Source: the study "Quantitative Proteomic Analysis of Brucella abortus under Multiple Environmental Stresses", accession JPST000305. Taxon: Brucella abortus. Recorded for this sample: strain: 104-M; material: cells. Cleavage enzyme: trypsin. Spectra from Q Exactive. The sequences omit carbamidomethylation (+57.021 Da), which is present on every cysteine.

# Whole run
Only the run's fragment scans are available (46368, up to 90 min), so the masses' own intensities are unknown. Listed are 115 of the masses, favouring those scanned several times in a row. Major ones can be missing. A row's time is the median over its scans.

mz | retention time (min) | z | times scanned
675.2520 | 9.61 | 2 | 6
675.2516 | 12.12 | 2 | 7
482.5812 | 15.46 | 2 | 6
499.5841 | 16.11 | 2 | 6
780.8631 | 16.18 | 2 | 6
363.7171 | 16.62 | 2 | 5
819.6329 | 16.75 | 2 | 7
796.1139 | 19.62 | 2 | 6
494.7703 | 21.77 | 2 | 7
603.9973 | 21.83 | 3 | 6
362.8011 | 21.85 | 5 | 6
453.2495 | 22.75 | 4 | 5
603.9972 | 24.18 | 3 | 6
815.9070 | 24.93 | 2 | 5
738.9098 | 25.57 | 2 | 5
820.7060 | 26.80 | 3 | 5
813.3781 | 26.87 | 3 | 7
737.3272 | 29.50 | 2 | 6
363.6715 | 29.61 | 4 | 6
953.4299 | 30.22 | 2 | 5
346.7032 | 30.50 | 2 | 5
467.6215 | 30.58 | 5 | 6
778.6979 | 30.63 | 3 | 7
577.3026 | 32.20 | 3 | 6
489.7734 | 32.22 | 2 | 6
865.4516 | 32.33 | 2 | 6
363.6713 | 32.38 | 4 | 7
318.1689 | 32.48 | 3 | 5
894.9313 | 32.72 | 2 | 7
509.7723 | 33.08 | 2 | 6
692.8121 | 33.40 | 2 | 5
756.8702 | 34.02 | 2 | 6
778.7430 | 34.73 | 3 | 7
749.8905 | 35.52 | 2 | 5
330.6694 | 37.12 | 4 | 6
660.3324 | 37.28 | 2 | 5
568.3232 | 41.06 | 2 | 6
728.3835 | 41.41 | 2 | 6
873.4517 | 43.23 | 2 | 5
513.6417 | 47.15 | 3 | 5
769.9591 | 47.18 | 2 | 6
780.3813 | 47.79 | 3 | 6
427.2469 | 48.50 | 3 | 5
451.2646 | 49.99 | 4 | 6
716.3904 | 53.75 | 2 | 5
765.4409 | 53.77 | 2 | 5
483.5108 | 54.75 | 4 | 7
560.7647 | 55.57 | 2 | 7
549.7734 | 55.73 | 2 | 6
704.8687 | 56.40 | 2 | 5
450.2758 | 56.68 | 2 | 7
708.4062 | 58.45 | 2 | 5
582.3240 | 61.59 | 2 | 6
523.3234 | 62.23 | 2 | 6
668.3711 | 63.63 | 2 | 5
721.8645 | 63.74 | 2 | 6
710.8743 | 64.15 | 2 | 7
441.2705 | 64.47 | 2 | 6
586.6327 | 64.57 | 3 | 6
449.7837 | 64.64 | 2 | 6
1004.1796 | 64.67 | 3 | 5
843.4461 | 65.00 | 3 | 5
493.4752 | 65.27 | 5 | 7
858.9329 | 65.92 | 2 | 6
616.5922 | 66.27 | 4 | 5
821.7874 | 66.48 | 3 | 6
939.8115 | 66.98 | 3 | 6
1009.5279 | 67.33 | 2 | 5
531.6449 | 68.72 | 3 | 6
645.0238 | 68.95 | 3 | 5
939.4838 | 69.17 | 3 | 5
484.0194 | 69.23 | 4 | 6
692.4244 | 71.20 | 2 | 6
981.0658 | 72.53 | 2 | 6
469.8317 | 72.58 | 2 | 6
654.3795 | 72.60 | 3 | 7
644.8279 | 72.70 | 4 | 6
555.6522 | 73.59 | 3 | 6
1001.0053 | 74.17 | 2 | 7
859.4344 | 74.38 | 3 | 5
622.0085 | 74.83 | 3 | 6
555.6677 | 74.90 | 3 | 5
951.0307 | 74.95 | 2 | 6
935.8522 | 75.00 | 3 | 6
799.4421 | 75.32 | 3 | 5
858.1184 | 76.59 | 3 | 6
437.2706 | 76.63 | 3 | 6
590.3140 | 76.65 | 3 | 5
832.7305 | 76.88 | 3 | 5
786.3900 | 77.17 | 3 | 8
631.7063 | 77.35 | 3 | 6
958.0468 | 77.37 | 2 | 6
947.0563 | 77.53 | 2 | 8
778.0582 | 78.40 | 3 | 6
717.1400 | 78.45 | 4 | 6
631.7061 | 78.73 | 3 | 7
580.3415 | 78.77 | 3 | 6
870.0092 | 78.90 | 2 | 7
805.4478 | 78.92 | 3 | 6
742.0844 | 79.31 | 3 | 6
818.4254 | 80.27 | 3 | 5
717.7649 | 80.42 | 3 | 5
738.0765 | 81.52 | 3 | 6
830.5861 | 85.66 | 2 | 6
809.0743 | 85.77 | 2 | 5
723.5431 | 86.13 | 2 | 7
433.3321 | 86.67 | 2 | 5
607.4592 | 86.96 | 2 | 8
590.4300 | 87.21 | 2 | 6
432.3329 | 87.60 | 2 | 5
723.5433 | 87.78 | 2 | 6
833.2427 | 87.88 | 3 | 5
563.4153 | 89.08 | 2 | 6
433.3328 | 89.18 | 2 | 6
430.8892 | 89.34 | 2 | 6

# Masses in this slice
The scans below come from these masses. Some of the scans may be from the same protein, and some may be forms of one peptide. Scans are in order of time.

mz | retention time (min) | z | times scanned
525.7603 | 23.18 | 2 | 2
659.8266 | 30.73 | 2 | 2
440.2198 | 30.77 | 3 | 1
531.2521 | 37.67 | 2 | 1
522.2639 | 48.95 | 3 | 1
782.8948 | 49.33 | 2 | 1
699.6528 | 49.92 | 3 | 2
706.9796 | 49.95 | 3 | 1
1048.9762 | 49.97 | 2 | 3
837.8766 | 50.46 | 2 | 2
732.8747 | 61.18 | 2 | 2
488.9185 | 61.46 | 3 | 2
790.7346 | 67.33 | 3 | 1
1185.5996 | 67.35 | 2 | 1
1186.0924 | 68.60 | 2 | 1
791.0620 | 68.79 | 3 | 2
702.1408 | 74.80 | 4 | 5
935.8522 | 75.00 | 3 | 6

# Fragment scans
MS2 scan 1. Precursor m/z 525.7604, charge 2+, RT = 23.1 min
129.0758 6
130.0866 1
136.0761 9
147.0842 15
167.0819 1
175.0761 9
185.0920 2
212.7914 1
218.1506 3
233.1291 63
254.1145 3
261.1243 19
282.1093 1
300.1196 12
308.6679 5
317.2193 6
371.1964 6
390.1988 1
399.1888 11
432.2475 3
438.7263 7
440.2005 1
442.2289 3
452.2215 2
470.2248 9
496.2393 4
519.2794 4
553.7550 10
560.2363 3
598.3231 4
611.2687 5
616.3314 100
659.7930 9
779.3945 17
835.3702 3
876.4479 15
Peptide matches:
1) SSPYPSDVAK (secure, 99%)
Source protein: 2-oxoglutarate dehydrogenase E1 component (sucA, Q57AX5)
Ion assignments:
m/z 218.1506: y2 +AK
m/z 317.2193: y3 +V
m/z 432.2475: y4 +D
m/z 519.2794: y5 +S
m/z 616.3314: y6 +P
m/z 308.6679: y6^2
m/z 779.3945: y7 +Y
m/z 390.1988: y7^2
m/z 876.4479: y8 +P
m/z 438.7263: y8^2
m/z 130.0866: y1-NH3
m/z 598.3231: y6-H2O
m/z 254.1145: b3-H2O
m/z 167.0819: int SP-H2O
m/z 185.0920: int SP
m/z 233.1291: int PY-CO
m/z 261.1243: int PY
m/z 282.1093: int PSD-H2O
m/z 300.1196: int PSD
m/z 399.1888: int PSDV
m/z 470.2248: int PSDVA
m/z 560.2363: int PYPSD
m/z 136.0761: imm Y

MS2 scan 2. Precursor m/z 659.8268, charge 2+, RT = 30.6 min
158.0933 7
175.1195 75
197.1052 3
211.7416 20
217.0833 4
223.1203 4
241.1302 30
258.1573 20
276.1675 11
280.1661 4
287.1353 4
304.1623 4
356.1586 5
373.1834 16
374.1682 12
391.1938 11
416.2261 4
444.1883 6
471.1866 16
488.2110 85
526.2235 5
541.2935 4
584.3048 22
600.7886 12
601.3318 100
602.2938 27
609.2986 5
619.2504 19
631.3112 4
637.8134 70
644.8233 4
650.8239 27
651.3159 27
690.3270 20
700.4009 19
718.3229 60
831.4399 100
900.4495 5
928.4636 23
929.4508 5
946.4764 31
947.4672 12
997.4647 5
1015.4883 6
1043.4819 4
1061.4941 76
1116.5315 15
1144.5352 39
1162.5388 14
Peptide matches:
1) TRDDMVPLSER (secure, 99%)
Source protein: 2-oxoglutarate dehydrogenase E1 component (sucA, Q57AX5)
Ion assignments:
m/z 175.1195: y1 +R
m/z 304.1623: y2 +E
m/z 391.1938: y3 +S
m/z 601.3318: y5 +PL
m/z 700.4009: y6 +V
m/z 831.4399: y7 +M
m/z 416.2261: y7^2
m/z 946.4764: y8 +D
m/z 1061.4941: y9 +D
m/z 609.2986: y10^2 +R
m/z 258.1573: b2 +TR
m/z 373.1834: b3 +D
m/z 488.2110: b4 +D
m/z 619.2504: b5 +M
m/z 718.3229: b6 +V
m/z 928.4636: b8 +PL
m/z 1015.4883: b9 +S
m/z 1144.5352: b10 +E
m/z 158.0933: y1-NH3
m/z 287.1353: y2-NH3
m/z 374.1682: y3-NH3
m/z 584.3048: y5-NH3
m/z 929.4508: y8-NH3
m/z 1043.4819: y9-H2O
m/z 600.7886: y10-NH3^2
m/z 241.1302: b2-NH3
m/z 356.1586: b3-NH3
m/z 471.1866: b4-NH3
m/z 690.3270: a6
m/z 1116.5315: a10
m/z 650.8239: p-H2O^2
m/z 651.3159: p-NH3^2
m/z 217.0833: int SE

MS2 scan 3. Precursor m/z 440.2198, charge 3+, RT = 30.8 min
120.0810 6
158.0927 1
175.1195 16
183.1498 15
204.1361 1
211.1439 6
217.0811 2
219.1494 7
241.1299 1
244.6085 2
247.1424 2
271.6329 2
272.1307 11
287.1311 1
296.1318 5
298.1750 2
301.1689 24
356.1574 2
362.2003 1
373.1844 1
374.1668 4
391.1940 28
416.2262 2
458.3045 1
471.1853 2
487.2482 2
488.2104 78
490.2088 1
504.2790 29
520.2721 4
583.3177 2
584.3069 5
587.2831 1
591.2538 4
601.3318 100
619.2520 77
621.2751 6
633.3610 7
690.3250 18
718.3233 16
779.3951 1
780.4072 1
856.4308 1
The same neutral mass as scan 2, at another charge and at about the same time. Recurring here: scan 2's b3, b4, b5, b6, y1, y3, y5 and y7^2.
Peptide matches:
1) TRDDMVPLSER (secure, 99%)
Source protein: 2-oxoglutarate dehydrogenase E1 component (sucA, Q57AX5)
Ion assignments:
m/z 175.1195: y1 +R
m/z 391.1940: y3 +SE
m/z 504.2790: y4 +L
m/z 601.3318: y5 +P
m/z 301.1689: y5^2
m/z 416.2262: y7^2 +MV
m/z 373.1844: b3 +TRD
m/z 488.2104: b4 +D
m/z 244.6085: b4^2
m/z 619.2520: b5 +M
m/z 718.3233: b6 +V
m/z 158.0927: y1-NH3
m/z 374.1668: y3-NH3
m/z 487.2482: y4-NH3
m/z 583.3177: y5-H2O
m/z 584.3069: y5-NH3
m/z 241.1299: b2-NH3
m/z 356.1574: b3-NH3
m/z 471.1853: b4-NH3
m/z 591.2538: a5
m/z 690.3250: a6
m/z 183.1498: int PL-CO
m/z 211.1439: int PL
m/z 217.0811: int SE
m/z 298.1750: int PLS

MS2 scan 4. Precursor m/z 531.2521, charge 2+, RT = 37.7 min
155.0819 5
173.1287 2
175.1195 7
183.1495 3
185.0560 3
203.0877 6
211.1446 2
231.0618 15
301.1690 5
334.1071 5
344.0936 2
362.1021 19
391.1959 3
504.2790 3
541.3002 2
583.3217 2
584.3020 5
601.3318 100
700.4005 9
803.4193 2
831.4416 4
Compared with scan 3, the neutral mass is about 257.15 Da lighter. Shared peaks include scan 3's y1, y3, y4, y5 and y5^2. Shifted by that mass: that scan's b4 to 231.0618 (b2 here), b5 to 362.1021 (b3 here).
Peptide matches:
1) DDMVPLSER (secure, 99%)
Source protein: 2-oxoglutarate dehydrogenase E1 component (sucA, Q57AX5)
Ion assignments:
m/z 175.1195: y1 +R
m/z 391.1959: y3 +SE
m/z 504.2790: y4 +L
m/z 601.3318: y5 +P
m/z 301.1690: y5^2
m/z 700.4005: y6 +V
m/z 831.4416: y7 +M
m/z 231.0618: b2 +DD
m/z 362.1021: b3 +M
m/z 583.3217: y5-H2O
m/z 584.3020: y5-NH3
m/z 344.0936: b3-H2O
m/z 334.1071: a3
m/z 183.1495: int PL-CO
m/z 211.1446: int PL

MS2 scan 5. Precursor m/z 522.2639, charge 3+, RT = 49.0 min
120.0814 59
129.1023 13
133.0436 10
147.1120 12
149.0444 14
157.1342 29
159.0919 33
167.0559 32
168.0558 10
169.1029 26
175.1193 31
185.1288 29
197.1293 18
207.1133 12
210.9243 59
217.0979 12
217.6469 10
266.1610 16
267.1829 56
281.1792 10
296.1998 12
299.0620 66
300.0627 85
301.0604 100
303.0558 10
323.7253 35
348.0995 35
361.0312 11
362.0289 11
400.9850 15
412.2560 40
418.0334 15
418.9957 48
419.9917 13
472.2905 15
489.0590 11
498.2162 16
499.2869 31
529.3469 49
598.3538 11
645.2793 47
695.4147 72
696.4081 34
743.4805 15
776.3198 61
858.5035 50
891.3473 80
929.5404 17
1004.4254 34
Peptide matches:
1) HKPVVIDMFCYR (secure, 99%)
Source protein: 2-oxoglutarate dehydrogenase E1 component (sucA, Q57AX5)
Ion assignments:
m/z 175.1193: y1 +R
m/z 498.2162: y3 +CY
m/z 645.2793: y4 +F
m/z 776.3198: y5 +M
m/z 891.3473: y6 +D
m/z 1004.4254: y7 +I
m/z 266.1610: b2 +HK
m/z 281.1792: b5^2 +PVV
m/z 120.0814: imm F
m/z 133.0436: imm C(cam)

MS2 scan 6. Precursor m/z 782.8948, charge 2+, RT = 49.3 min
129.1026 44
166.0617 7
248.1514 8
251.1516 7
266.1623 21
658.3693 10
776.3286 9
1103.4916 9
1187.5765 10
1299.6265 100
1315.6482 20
Peptide matches:
1) HKPVVIDMFCYR (probable, 85%)
2) something unlisted (outside chance, 15%)
Source protein: 2-oxoglutarate dehydrogenase E1 component (sucA, Q57AX5)
Ion assignments:
m/z 776.3286: y5
m/z 1103.4916: y8 +VID
m/z 1299.6265: y10 +PV
m/z 266.1623: b2 +HK
m/z 248.1514: b2-H2O

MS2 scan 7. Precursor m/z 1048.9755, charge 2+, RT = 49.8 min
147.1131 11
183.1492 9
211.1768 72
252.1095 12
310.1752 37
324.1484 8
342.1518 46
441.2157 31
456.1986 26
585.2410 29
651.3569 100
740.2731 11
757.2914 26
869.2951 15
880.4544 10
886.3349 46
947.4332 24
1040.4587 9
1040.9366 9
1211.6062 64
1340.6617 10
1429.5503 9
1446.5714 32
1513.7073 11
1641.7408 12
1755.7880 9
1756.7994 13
Peptide matches:
1) FGHNEGDEPSFTQPLMYK (secure, 99%)
Source protein: 2-oxoglutarate dehydrogenase E1 component (sucA, Q57AX5)
Ion assignments:
m/z 147.1131: y1 +K
m/z 310.1752: y2 +Y
m/z 441.2157: y3 +M
m/z 651.3569: y5 +PL
m/z 880.4544: y7 +TQ
m/z 1211.6062: y10 +PSF
m/z 1340.6617: y11 +E
m/z 1641.7408: y14 +EGD
m/z 1755.7880: y15 +N
m/z 342.1518: b3 +FGH
m/z 456.1986: b4 +N
m/z 585.2410: b5 +E
m/z 757.2914: b7 +GD
m/z 886.3349: b8 +E
m/z 1446.5714: b13
m/z 324.1484: b3-H2O
m/z 740.2731: b7-NH3
m/z 869.2951: b8-NH3
m/z 1429.5503: b13-NH3
m/z 1040.4587: p-NH3^2
m/z 252.1095: int HN
m/z 1756.7994: y15 iso1

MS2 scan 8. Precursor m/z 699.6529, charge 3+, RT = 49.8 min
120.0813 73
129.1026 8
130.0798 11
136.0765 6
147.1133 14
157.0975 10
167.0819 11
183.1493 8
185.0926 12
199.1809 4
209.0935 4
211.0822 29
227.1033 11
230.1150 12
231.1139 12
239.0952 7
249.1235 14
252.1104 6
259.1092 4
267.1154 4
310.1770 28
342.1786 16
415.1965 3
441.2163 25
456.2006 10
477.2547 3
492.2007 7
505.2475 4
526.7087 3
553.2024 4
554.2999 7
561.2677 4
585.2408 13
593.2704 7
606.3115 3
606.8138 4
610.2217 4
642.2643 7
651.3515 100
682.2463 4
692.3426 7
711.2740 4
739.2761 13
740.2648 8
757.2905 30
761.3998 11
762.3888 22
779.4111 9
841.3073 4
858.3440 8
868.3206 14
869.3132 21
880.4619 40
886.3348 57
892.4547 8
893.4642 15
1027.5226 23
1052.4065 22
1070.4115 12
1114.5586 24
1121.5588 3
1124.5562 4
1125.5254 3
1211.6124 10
Same neutral mass as scan 7, in a different charge state and at about the same time. Shared peaks include that scan's b7, b8, y1, y2, y3, y5, y7 and y10.
Peptide matches:
1) FGHNEGDEPSFTQPLMYK (secure, 99%)
Source protein: 2-oxoglutarate dehydrogenase E1 component (sucA, Q57AX5)
Ion assignments:
m/z 147.1133: y1 +K
m/z 310.1770: y2 +Y
m/z 441.2163: y3 +M
m/z 554.2999: y4 +L
m/z 651.3515: y5 +P
m/z 779.4111: y6 +Q
m/z 880.4619: y7 +T
m/z 1027.5226: y8 +F
m/z 1114.5586: y9 +S
m/z 1211.6124: y10 +P
m/z 606.3115: y10^2
m/z 456.2006: b4
m/z 585.2408: b5 +E
m/z 642.2643: b6 +G
m/z 757.2905: b7 +D
m/z 886.3348: b8 +E
m/z 492.2007: b9^2 +P
m/z 1070.4115: b10 +S
m/z 129.1026: y1-H2O
m/z 762.3888: y6-NH3
m/z 739.2761: b7-H2O
m/z 740.2648: b7-NH3
m/z 868.3206: b8-H2O
m/z 869.3132: b8-NH3
m/z 1052.4065: b10-H2O
m/z 526.7087: b10-H2O^2
m/z 157.0975: int PS-CO
m/z 167.0819: int PS-H2O
m/z 185.0926: int PS
m/z 209.0935: int EP-H2O
m/z 227.1033: int EP
m/z 230.1150: int TQ
m/z 231.1139: int FT-H2O
m/z 249.1235: int FT
m/z 252.1104: int HN
m/z 505.2475: int PLMY
m/z 561.2677: int PSFTQ
m/z 120.0813: imm F
m/z 136.0765: imm Y
m/z 606.8138: y10^2 iso1

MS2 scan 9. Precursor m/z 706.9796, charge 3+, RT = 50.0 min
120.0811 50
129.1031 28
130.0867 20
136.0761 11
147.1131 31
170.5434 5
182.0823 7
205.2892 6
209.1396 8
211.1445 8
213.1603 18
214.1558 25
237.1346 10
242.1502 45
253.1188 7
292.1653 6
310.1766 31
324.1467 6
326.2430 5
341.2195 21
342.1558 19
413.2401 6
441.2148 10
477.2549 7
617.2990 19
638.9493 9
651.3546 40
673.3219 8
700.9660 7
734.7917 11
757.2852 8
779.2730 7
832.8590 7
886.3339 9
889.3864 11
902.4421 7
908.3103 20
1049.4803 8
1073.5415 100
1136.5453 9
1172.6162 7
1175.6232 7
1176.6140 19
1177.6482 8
Peptide matches: unidentified

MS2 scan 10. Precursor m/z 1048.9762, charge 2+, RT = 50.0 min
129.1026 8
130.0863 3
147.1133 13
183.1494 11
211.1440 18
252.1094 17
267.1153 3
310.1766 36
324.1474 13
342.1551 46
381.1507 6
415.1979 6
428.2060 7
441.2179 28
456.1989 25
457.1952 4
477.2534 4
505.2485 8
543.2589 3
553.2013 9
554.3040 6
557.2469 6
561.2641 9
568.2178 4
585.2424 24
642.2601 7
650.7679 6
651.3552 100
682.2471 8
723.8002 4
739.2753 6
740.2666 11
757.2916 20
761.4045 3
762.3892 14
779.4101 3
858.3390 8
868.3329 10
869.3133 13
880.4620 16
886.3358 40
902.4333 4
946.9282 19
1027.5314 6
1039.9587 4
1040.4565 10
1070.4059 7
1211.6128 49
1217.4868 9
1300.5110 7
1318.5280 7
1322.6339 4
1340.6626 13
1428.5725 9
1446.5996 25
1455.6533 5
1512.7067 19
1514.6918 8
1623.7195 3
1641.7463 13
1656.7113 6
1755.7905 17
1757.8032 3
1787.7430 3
The same neutral mass as scan 8, in a different charge state and at about the same time. The peaks in common include that scan's y2, y3, y4, y5, y6, y7, y8 and y10.
Peptide matches:
1) FGHNEGDEPSFTQPLMYK (secure, 99%)
Source protein: 2-oxoglutarate dehydrogenase E1 component (sucA, Q57AX5)
Ion assignments:
m/z 147.1133: y1 +K
m/z 310.1766: y2 +Y
m/z 441.2179: y3 +M
m/z 554.3040: y4 +L
m/z 651.3552: y5 +P
m/z 779.4101: y6 +Q
m/z 880.4620: y7 +T
m/z 1027.5314: y8 +F
m/z 1211.6128: y10 +PS
m/z 1340.6626: y11 +E
m/z 1512.7067: y13 +GD
m/z 1641.7463: y14 +E
m/z 1755.7905: y15 +N
m/z 946.9282: y16^2 +H
m/z 342.1551: b3 +FGH
m/z 456.1989: b4 +N
m/z 585.2424: b5 +E
m/z 642.2601: b6 +G
m/z 757.2916: b7 +D
m/z 886.3358: b8 +E
m/z 1070.4059: b10 +PS
m/z 1217.4868: b11 +F
m/z 1318.5280: b12 +T
m/z 1446.5996: b13 +Q
m/z 723.8002: b13^2
m/z 1656.7113: b15 +PL
m/z 129.1026: y1-H2O
m/z 130.0863: y1-NH3
m/z 762.3892: y6-NH3
m/z 1322.6339: y11-H2O
m/z 1623.7195: y14-H2O
m/z 324.1474: b3-H2O
m/z 568.2178: b5-NH3
m/z 739.2753: b7-H2O
m/z 740.2666: b7-NH3
m/z 868.3329: b8-H2O
m/z 869.3133: b8-NH3
m/z 1300.5110: b12-H2O
m/z 650.7679: b12-H2O^2
m/z 1428.5725: b13-H2O
m/z 428.2060: a4
m/z 557.2469: a5
m/z 858.3390: a8
m/z 1039.9587: p-H2O^2
m/z 1040.4565: p-NH3^2
m/z 183.1494: int PL-CO
m/z 211.1440: int PL
m/z 252.1094: int HN
m/z 381.1507: int HNE
m/z 505.2485: int PLMY
m/z 561.2641: int PSFTQ

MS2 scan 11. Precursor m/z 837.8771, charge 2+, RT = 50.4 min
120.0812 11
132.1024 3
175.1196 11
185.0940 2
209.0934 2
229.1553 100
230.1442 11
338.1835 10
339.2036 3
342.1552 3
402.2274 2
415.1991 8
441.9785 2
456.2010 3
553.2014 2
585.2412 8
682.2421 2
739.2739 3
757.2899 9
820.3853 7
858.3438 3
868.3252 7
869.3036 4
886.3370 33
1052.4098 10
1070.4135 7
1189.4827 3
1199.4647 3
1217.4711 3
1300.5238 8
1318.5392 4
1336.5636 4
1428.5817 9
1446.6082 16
Compared with scan 7, the neutral mass is about 422.20 Da lighter. The peaks in common include that scan's b3, b4, b5, b7 and b8. Moved by the same mass: that scan's y5 to 229.1553 (y2 here).
Peptide matches:
1) FGHNEGDEPSFTQPL (secure, 99%)
Source protein: 2-oxoglutarate dehydrogenase E1 component (sucA, Q57AX5)
Ion assignments:
m/z 132.1024: y1 +L
m/z 229.1553: y2 +P
m/z 342.1552: b3 +FGH
m/z 456.2010: b4 +N
m/z 585.2412: b5 +E
m/z 757.2899: b7 +GD
m/z 886.3370: b8 +E
m/z 1070.4135: b10 +PS
m/z 1217.4711: b11 +F
m/z 1318.5392: b12 +T
m/z 1446.6082: b13 +Q
m/z 339.2036: y3-H2O
m/z 739.2739: b7-H2O
m/z 868.3252: b8-H2O
m/z 869.3036: b8-NH3
m/z 1052.4098: b10-H2O
m/z 1199.4647: b11-H2O
m/z 1300.5238: b12-H2O
m/z 1428.5817: b13-H2O
m/z 858.3438: a8
m/z 185.0940: int PS
m/z 120.0812: imm F

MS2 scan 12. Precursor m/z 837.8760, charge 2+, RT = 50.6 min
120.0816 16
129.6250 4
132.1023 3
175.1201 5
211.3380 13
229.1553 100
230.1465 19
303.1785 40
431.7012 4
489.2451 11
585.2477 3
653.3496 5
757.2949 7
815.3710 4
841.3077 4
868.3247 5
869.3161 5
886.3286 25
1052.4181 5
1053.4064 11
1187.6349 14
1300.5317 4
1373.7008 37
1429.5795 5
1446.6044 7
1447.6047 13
Same precursor as scan 11 and at about the same time. The peaks in common include that scan's b5, b7, b8, b13, y1 and y2.
Peptide matches:
1) FGHNEGDEPSFTQPL (probable, 90%)
Source protein: 2-oxoglutarate dehydrogenase E1 component (sucA, Q57AX5)
Ion assignments:
m/z 132.1023: y1 +L
m/z 229.1553: y2 +P
m/z 585.2477: b5
m/z 757.2949: b7 +GD
m/z 886.3286: b8 +E
m/z 1446.6044: b13
m/z 868.3247: b8-H2O
m/z 869.3161: b8-NH3
m/z 1052.4181: b10-H2O
m/z 1053.4064: b10-NH3
m/z 1300.5317: b12-H2O
m/z 1429.5795: b13-NH3
m/z 120.0816: imm F

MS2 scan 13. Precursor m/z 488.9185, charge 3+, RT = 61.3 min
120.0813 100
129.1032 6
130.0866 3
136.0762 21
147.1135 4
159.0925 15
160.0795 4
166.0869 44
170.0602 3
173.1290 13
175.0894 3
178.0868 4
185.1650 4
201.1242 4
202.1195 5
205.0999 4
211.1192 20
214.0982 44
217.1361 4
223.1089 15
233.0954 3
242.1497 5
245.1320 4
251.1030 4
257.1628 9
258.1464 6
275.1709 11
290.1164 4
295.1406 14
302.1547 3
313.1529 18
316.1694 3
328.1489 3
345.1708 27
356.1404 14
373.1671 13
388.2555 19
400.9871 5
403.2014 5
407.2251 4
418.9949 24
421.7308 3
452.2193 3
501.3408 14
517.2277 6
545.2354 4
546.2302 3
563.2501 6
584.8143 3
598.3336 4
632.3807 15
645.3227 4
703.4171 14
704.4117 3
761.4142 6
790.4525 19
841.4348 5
Peptide matches:
1) MTFHKPVVIDMF (favoured, 75%)
2) something unlisted (outside chance, 25%)
Source protein: 2-oxoglutarate dehydrogenase E1 component (sucA, Q57AX5), if the peptide is right
Ion assignments:
m/z 166.0869: y1 +F
m/z 233.0954: b2 +MT
m/z 517.2277: b4 +FH
m/z 645.3227: b5 +K
m/z 841.4348: b7 +PV
m/z 584.8143: b10^2 +VID
m/z 205.0999: a2
m/z 120.0813: imm F

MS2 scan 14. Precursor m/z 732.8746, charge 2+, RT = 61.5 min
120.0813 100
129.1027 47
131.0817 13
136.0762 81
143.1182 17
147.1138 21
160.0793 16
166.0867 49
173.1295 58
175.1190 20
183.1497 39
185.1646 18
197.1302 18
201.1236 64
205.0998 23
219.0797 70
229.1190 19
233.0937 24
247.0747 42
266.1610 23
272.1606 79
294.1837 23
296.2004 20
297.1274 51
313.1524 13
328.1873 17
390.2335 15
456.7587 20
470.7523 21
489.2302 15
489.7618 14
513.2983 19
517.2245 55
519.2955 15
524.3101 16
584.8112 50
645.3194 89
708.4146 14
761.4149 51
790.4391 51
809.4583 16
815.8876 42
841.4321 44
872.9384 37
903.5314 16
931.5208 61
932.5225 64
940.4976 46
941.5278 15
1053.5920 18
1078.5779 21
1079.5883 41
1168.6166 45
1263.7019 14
Peptide matches:
1) MTFHKPVVIDMF (secure, 99%)
Source protein: 2-oxoglutarate dehydrogenase E1 component (sucA, Q57AX5)
Ion assignments:
m/z 166.0867: y1 +F
m/z 297.1274: y2 +M
m/z 233.0937: b2 +MT
m/z 517.2245: b4 +FH
m/z 645.3194: b5 +K
m/z 841.4321: b7 +PV
m/z 940.4976: b8 +V
m/z 470.7523: b8^2
m/z 1053.5920: b9 +I
m/z 1168.6166: b10 +D
m/z 584.8112: b10^2
m/z 205.0998: a2
m/z 489.2302: a4
m/z 328.1873: int VID
m/z 524.3101: int PVVID
m/z 120.0813: imm F

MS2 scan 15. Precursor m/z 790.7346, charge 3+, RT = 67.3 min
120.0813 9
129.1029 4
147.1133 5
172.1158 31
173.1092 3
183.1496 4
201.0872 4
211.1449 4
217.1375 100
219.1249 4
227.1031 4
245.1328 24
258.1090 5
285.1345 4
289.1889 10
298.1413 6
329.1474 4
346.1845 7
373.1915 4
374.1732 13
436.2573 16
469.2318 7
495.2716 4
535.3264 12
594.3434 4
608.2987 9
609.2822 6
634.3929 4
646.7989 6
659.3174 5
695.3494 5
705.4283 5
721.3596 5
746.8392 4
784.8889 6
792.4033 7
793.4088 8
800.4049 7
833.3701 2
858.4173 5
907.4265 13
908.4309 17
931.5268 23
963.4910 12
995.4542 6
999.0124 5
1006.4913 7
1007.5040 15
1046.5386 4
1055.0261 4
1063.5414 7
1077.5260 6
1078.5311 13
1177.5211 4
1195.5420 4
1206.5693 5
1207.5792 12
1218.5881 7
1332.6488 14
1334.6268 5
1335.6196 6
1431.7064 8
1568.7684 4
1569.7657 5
Peptide matches:
1) MIEAPIFHVNGDDPEAVVFAAK (secure, 99%)
Source protein: 2-oxoglutarate dehydrogenase E1 component (sucA, Q57AX5)
Ion assignments:
m/z 147.1133: y1 +K
m/z 289.1889: y3 +AA
m/z 436.2573: y4 +F
m/z 535.3264: y5 +V
m/z 634.3929: y6 +V
m/z 705.4283: y7 +A
m/z 931.5268: y9 +PE
m/z 1046.5386: y10 +D
m/z 1218.5881: y12 +GD
m/z 1332.6488: y13 +N
m/z 1431.7064: y14 +V
m/z 1568.7684: y15 +H
m/z 784.8889: y15^2
m/z 858.4173: y16^2 +F
m/z 963.4910: y18^2 +PI
m/z 999.0124: y19^2 +A
m/z 1063.5414: y20^2 +E
m/z 245.1328: b2 +MI
m/z 374.1732: b3 +E
m/z 833.3701: b15^2
m/z 129.1029: y1-H2O
m/z 1055.0261: y20-NH3^2
m/z 217.1375: a2
m/z 346.1845: a3
m/z 183.1496: int PI-CO
m/z 201.0872: int EA
m/z 211.1449: int PI
m/z 227.1031: int PE
m/z 285.1345: int FH
m/z 298.1413: int EAP
m/z 495.2716: int PIFH
m/z 594.3434: int PIFHV
m/z 120.0813: imm F
m/z 1569.7657: y15 iso1
Probably co-isolated: MLQEAVDALFDNGR (2+), giving b3 373.1915, y6 721.3596, y7 792.4033, y8 907.4265, y9 1006.4913, y10 1077.5260, y11 1206.5693, y12 1334.6268

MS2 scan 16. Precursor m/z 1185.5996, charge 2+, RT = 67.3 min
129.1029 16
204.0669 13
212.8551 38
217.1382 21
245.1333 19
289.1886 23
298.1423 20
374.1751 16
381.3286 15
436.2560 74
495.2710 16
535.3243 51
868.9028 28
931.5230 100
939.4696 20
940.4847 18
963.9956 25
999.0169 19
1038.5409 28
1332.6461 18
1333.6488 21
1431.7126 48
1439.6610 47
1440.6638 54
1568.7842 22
The same neutral mass as scan 15, at another charge and at about the same time. Shared peaks include that scan's y3, y4, y5, y9, y13, y14, y15 and y19^2.
Peptide matches:
1) MIEAPIFHVNGDDPEAVVFAAK (probable, 90%)
Source protein: 2-oxoglutarate dehydrogenase E1 component (sucA, Q57AX5)
Ion assignments:
m/z 289.1886: y3 +AAK
m/z 436.2560: y4 +F
m/z 535.3243: y5 +V
m/z 931.5230: y9
m/z 1332.6461: y13
m/z 1431.7126: y14 +V
m/z 1568.7842: y15 +H
m/z 999.0169: y19^2
m/z 245.1333: b2 +MI
m/z 374.1751: b3 +E
m/z 939.4696: b8
m/z 1038.5409: b9 +V
m/z 1439.6610: b13
m/z 868.9028: b16^2 +PEA
m/z 129.1029: y1-H2O
m/z 217.1382: a2
m/z 298.1423: int EAP
m/z 495.2710: int PIFH
m/z 1333.6488: y13 iso1
m/z 1440.6638: b13 iso1

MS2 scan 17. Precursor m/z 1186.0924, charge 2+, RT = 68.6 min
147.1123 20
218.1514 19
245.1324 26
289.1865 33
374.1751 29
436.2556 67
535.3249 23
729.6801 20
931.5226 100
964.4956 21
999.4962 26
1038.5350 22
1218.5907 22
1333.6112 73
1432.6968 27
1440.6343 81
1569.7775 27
Relative to scan 16, the neutral mass is about 0.99 Da heavier. The peaks in common include scan 16's b2, b3, b9, y3, y4, y5 and y9. Shifted by that mass, divided by the ion's charge: that scan's b13 to 1440.6343, y13 to 1333.6112, y14 to 1432.6968, y15 to 1569.7775, y19^2 to 999.4962.
Peptide matches:
1) MIEAPIFHVN(deam)GDDPEAVVFAAK (secure, 98%)
Source protein: 2-oxoglutarate dehydrogenase E1 component (sucA, Q57AX5)
Ion assignments:
m/z 147.1123: y1 +K
m/z 218.1514: y2 +A
m/z 289.1865: y3 +A
m/z 436.2556: y4 +F
m/z 535.3249: y5 +V
m/z 931.5226: y9
m/z 1218.5907: y12 +GDD
m/z 1333.6112: y13 +N(deam)
m/z 1432.6968: y14 +V
m/z 1569.7775: y15 +H
m/z 999.4962: y19^2
m/z 245.1324: b2 +MI
m/z 374.1751: b3 +E
m/z 1038.5350: b9
m/z 1440.6343: b13

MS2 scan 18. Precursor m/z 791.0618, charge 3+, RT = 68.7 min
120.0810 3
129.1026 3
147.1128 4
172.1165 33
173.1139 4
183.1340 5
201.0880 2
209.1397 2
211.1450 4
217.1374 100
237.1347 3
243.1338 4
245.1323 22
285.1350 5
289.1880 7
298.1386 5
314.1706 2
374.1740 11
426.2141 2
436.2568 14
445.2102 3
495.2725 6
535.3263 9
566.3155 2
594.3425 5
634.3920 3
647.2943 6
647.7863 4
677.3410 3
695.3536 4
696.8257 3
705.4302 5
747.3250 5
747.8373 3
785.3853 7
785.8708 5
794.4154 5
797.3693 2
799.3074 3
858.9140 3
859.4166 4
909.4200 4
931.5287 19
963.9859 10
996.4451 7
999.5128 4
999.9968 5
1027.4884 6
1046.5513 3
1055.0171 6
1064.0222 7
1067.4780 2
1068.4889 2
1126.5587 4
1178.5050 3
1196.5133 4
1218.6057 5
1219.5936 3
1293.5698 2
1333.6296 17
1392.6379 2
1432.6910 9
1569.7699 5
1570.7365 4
Same neutral mass as scan 17, at another charge and at about the same time. The peaks in common include that scan's y4, y5, y9, y12, y13, y14, y15 and y19^2.
Peptide matches:
1) MIEAPIFHVN(deam)GDDPEAVVFAAK (secure, 98%)
Source protein: 2-oxoglutarate dehydrogenase E1 component (sucA, Q57AX5)
Ion assignments:
m/z 147.1128: y1 +K
m/z 289.1880: y3 +AA
m/z 436.2568: y4 +F
m/z 535.3263: y5 +V
m/z 634.3920: y6 +V
m/z 705.4302: y7 +A
m/z 931.5287: y9 +PE
m/z 1046.5513: y10 +D
m/z 1218.6057: y12 +GD
m/z 1333.6296: y13 +N(deam)
m/z 1432.6910: y14 +V
m/z 1569.7699: y15 +H
m/z 785.3853: y15^2
m/z 858.9140: y16^2 +F
m/z 963.9859: y18^2 +PI
m/z 999.5128: y19^2 +A
m/z 1064.0222: y20^2 +E
m/z 245.1323: b2 +MI
m/z 374.1740: b3 +E
m/z 445.2102: b4 +A
m/z 129.1026: y1-H2O
m/z 1055.0171: y20-H2O^2
m/z 217.1374: a2
m/z 201.0880: int EA
m/z 209.1397: int HV-CO
m/z 211.1450: int PI
m/z 237.1347: int HV
m/z 243.1338: int IE
m/z 285.1350: int FH
m/z 298.1386: int EAP
m/z 314.1706: int IEA
m/z 495.2725: int PIFH
m/z 594.3425: int PIFHV
m/z 120.0810: imm F
m/z 859.4166: y16^2 iso1

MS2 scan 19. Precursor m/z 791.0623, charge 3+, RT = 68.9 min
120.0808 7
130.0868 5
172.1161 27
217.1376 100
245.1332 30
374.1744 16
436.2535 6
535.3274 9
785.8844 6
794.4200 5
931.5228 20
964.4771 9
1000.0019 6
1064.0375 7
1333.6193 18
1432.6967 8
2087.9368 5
Same precursor as scan 18 and at about the same time. The peaks in common include that scan's b2, b3, y4, y5, y9, y13, y14 and y20^2.
Peptide matches:
1) MIEAPIFHVN(deam)GDDPEAVVFAAK (probable, 85%)
2) something unlisted (outside chance, 15%)
Source protein: 2-oxoglutarate dehydrogenase E1 component (sucA, Q57AX5)
Ion assignments:
m/z 436.2535: y4
m/z 535.3274: y5 +V
m/z 931.5228: y9
m/z 1333.6193: y13
m/z 1432.6967: y14 +V
m/z 1064.0375: y20^2
m/z 245.1332: b2 +MI
m/z 374.1744: b3 +E
m/z 130.0868: y1-NH3
m/z 217.1376: a2
m/z 120.0808: imm F

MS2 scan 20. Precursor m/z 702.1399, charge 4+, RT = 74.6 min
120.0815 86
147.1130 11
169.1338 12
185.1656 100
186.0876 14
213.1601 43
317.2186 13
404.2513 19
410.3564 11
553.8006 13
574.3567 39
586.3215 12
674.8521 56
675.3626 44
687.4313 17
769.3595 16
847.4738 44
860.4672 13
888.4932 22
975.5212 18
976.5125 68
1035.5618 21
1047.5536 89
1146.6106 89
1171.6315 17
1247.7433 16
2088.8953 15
Peptide matches:
1) VLPLLLHGDAAFAGQGVVAECLGLSGLK (probable, 90%)
Source protein: 2-oxoglutarate dehydrogenase E1 component (sucA, Q57AX5)
Ion assignments:
m/z 147.1130: y1 +K
m/z 317.2186: y3 +GL
m/z 404.2513: y4 +S
m/z 574.3567: y6 +GL
m/z 847.4738: y8 +CL
m/z 976.5125: y9 +E
m/z 1047.5536: y10 +A
m/z 1146.6106: y11 +V
m/z 213.1601: b2 +VL
m/z 185.1656: a2
m/z 186.0876: int GQ
m/z 120.0815: imm F

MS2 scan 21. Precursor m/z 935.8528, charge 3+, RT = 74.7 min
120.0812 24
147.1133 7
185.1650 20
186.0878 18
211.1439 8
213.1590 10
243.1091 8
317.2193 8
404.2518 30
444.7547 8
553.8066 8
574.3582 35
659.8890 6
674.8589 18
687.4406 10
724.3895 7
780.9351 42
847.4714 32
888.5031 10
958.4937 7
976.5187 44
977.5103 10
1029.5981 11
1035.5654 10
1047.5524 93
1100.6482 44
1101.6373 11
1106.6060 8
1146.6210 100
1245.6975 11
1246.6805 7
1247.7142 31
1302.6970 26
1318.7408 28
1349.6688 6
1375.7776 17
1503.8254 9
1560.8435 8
The same neutral mass as scan 20, at another charge and at about the same time. The peaks in common include scan 20's y1, y3, y4, y6, y8, y9, y10 and y11.
Peptide matches:
1) VLPLLLHGDAAFAGQGVVAECLGLSGLK (secure, 99%)
Source protein: 2-oxoglutarate dehydrogenase E1 component (sucA, Q57AX5)
Ion assignments:
m/z 147.1133: y1 +K
m/z 317.2193: y3 +GL
m/z 404.2518: y4 +S
m/z 574.3582: y6 +GL
m/z 687.4406: y7 +L
m/z 847.4714: y8 +C
m/z 976.5187: y9 +E
m/z 1047.5524: y10 +A
m/z 1146.6210: y11 +V
m/z 1245.6975: y12 +V
m/z 1302.6970: y13 +G
m/z 213.1590: b2 +VL
m/z 1029.5981: b10
m/z 1100.6482: b11 +A
m/z 1247.7142: b12 +F
m/z 1318.7408: b13 +A
m/z 659.8890: b13^2
m/z 1375.7776: b14 +G
m/z 1503.8254: b15 +Q
m/z 1560.8435: b16 +G
m/z 780.9351: b16^2
m/z 958.4937: y9-H2O
m/z 185.1650: a2
m/z 186.0878: int GQ
m/z 211.1439: int LP
m/z 243.1091: int GQG
m/z 120.0812: imm F

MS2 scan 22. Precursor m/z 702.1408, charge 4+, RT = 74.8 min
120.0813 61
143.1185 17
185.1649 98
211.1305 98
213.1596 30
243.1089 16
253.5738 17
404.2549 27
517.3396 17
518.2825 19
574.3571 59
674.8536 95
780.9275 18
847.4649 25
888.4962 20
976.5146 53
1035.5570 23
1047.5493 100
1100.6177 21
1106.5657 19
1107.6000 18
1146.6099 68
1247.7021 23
Same neutral mass as scan 21, at another charge and at about the same time. The peaks in common include scan 21's b12, b16^2, y4, y6, y8, y9, y10 and y11.
Peptide matches:
1) VLPLLLHGDAAFAGQGVVAECLGLSGLK (probable, 90%)
Source protein: 2-oxoglutarate dehydrogenase E1 component (sucA, Q57AX5)
Ion assignments:
m/z 404.2549: y4
m/z 517.3396: y5 +L
m/z 574.3571: y6 +G
m/z 847.4649: y8 +CL
m/z 976.5146: y9 +E
m/z 1047.5493: y10 +A
m/z 1146.6099: y11 +V
m/z 213.1596: b2 +VL
m/z 1247.7021: b12
m/z 780.9275: b16^2
m/z 1107.6000: b22-H2O^2
m/z 185.1649: a2
m/z 243.1089: int GQG
m/z 120.0813: imm F

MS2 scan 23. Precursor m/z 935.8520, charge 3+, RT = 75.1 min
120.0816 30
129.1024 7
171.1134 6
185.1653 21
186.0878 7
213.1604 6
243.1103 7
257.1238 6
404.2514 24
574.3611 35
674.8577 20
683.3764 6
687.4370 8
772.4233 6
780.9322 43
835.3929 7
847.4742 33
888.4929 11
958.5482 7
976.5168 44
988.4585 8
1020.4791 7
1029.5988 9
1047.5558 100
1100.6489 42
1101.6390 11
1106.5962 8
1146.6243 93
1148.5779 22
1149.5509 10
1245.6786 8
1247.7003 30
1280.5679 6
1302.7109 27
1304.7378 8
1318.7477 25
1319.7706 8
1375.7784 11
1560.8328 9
Same neutral mass as scan 22, at another charge and at about the same time. Shared peaks include scan 22's b12, b16^2, y4, y6, y8, y9, y10 and y11.
Peptide matches:
1) VLPLLLHGDAAFAGQGVVAECLGLSGLK (secure, 99%)
Source protein: 2-oxoglutarate dehydrogenase E1 component (sucA, Q57AX5)
Ion assignments:
m/z 404.2514: y4
m/z 574.3611: y6 +GL
m/z 687.4370: y7 +L
m/z 847.4742: y8 +C
m/z 976.5168: y9 +E
m/z 1047.5558: y10 +A
m/z 1146.6243: y11 +V
m/z 1245.6786: y12 +V
m/z 1302.7109: y13 +G
m/z 213.1604: b2 +VL
m/z 1029.5988: b10
m/z 1100.6489: b11 +A
m/z 1247.7003: b12 +F
m/z 1318.7477: b13 +A
m/z 1375.7784: b14 +G
m/z 780.9322: b16^2 +QG
m/z 129.1024: y1-H2O
m/z 772.4233: b16-NH3^2
m/z 185.1653: a2
m/z 171.1134: int VA
m/z 186.0878: int GQ
m/z 243.1103: int GQG
m/z 257.1238: int AGQ
m/z 120.0816: imm F

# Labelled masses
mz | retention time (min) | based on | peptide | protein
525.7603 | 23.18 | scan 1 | SSPYPSDVAK | sucA
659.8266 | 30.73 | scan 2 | TRDDMVPLSER | sucA
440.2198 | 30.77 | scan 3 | TRDDMVPLSER | sucA
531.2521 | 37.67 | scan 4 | DDMVPLSER | sucA
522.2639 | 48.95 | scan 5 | HKPVVIDMFCYR | sucA
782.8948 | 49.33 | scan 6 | HKPVVIDMFCYR | sucA
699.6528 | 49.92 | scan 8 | FGHNEGDEPSFTQPLMYK | sucA
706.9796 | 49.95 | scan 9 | unassigned | -
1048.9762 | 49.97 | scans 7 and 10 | FGHNEGDEPSFTQPLMYK | sucA
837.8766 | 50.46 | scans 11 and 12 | FGHNEGDEPSFTQPL | sucA
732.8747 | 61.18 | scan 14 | MTFHKPVVIDMF | sucA
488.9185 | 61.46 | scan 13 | MTFHKPVVIDMF (uncertain) | sucA, if the peptide is right
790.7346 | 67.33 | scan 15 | MIEAPIFHVNGDDPEAVVFAAK | sucA
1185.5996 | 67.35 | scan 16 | MIEAPIFHVNGDDPEAVVFAAK | sucA
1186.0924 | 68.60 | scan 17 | MIEAPIFHVN(deam)GDDPEAVVFAAK | sucA
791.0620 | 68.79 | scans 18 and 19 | MIEAPIFHVN(deam)GDDPEAVVFAAK | sucA
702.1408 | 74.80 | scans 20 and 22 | VLPLLLHGDAAFAGQGVVAECLGLSGLK | sucA
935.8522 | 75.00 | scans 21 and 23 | VLPLLLHGDAAFAGQGVVAECLGLSGLK | sucA

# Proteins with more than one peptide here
- Scans 1, 2, 3, 4, 5, 6, 7, 8, 10, 11, 12, 14, 15, 16, 17, 18, 19, 20, 21, 22 and 23: 9 peptides of 2-oxoglutarate dehydrogenase E1 component (sucA, Q57AX5). These scans cover residues 392-402, 405-432, 459-490, 497-511 and 513-530 of its 1004 residues. Scan 13 may belong here too.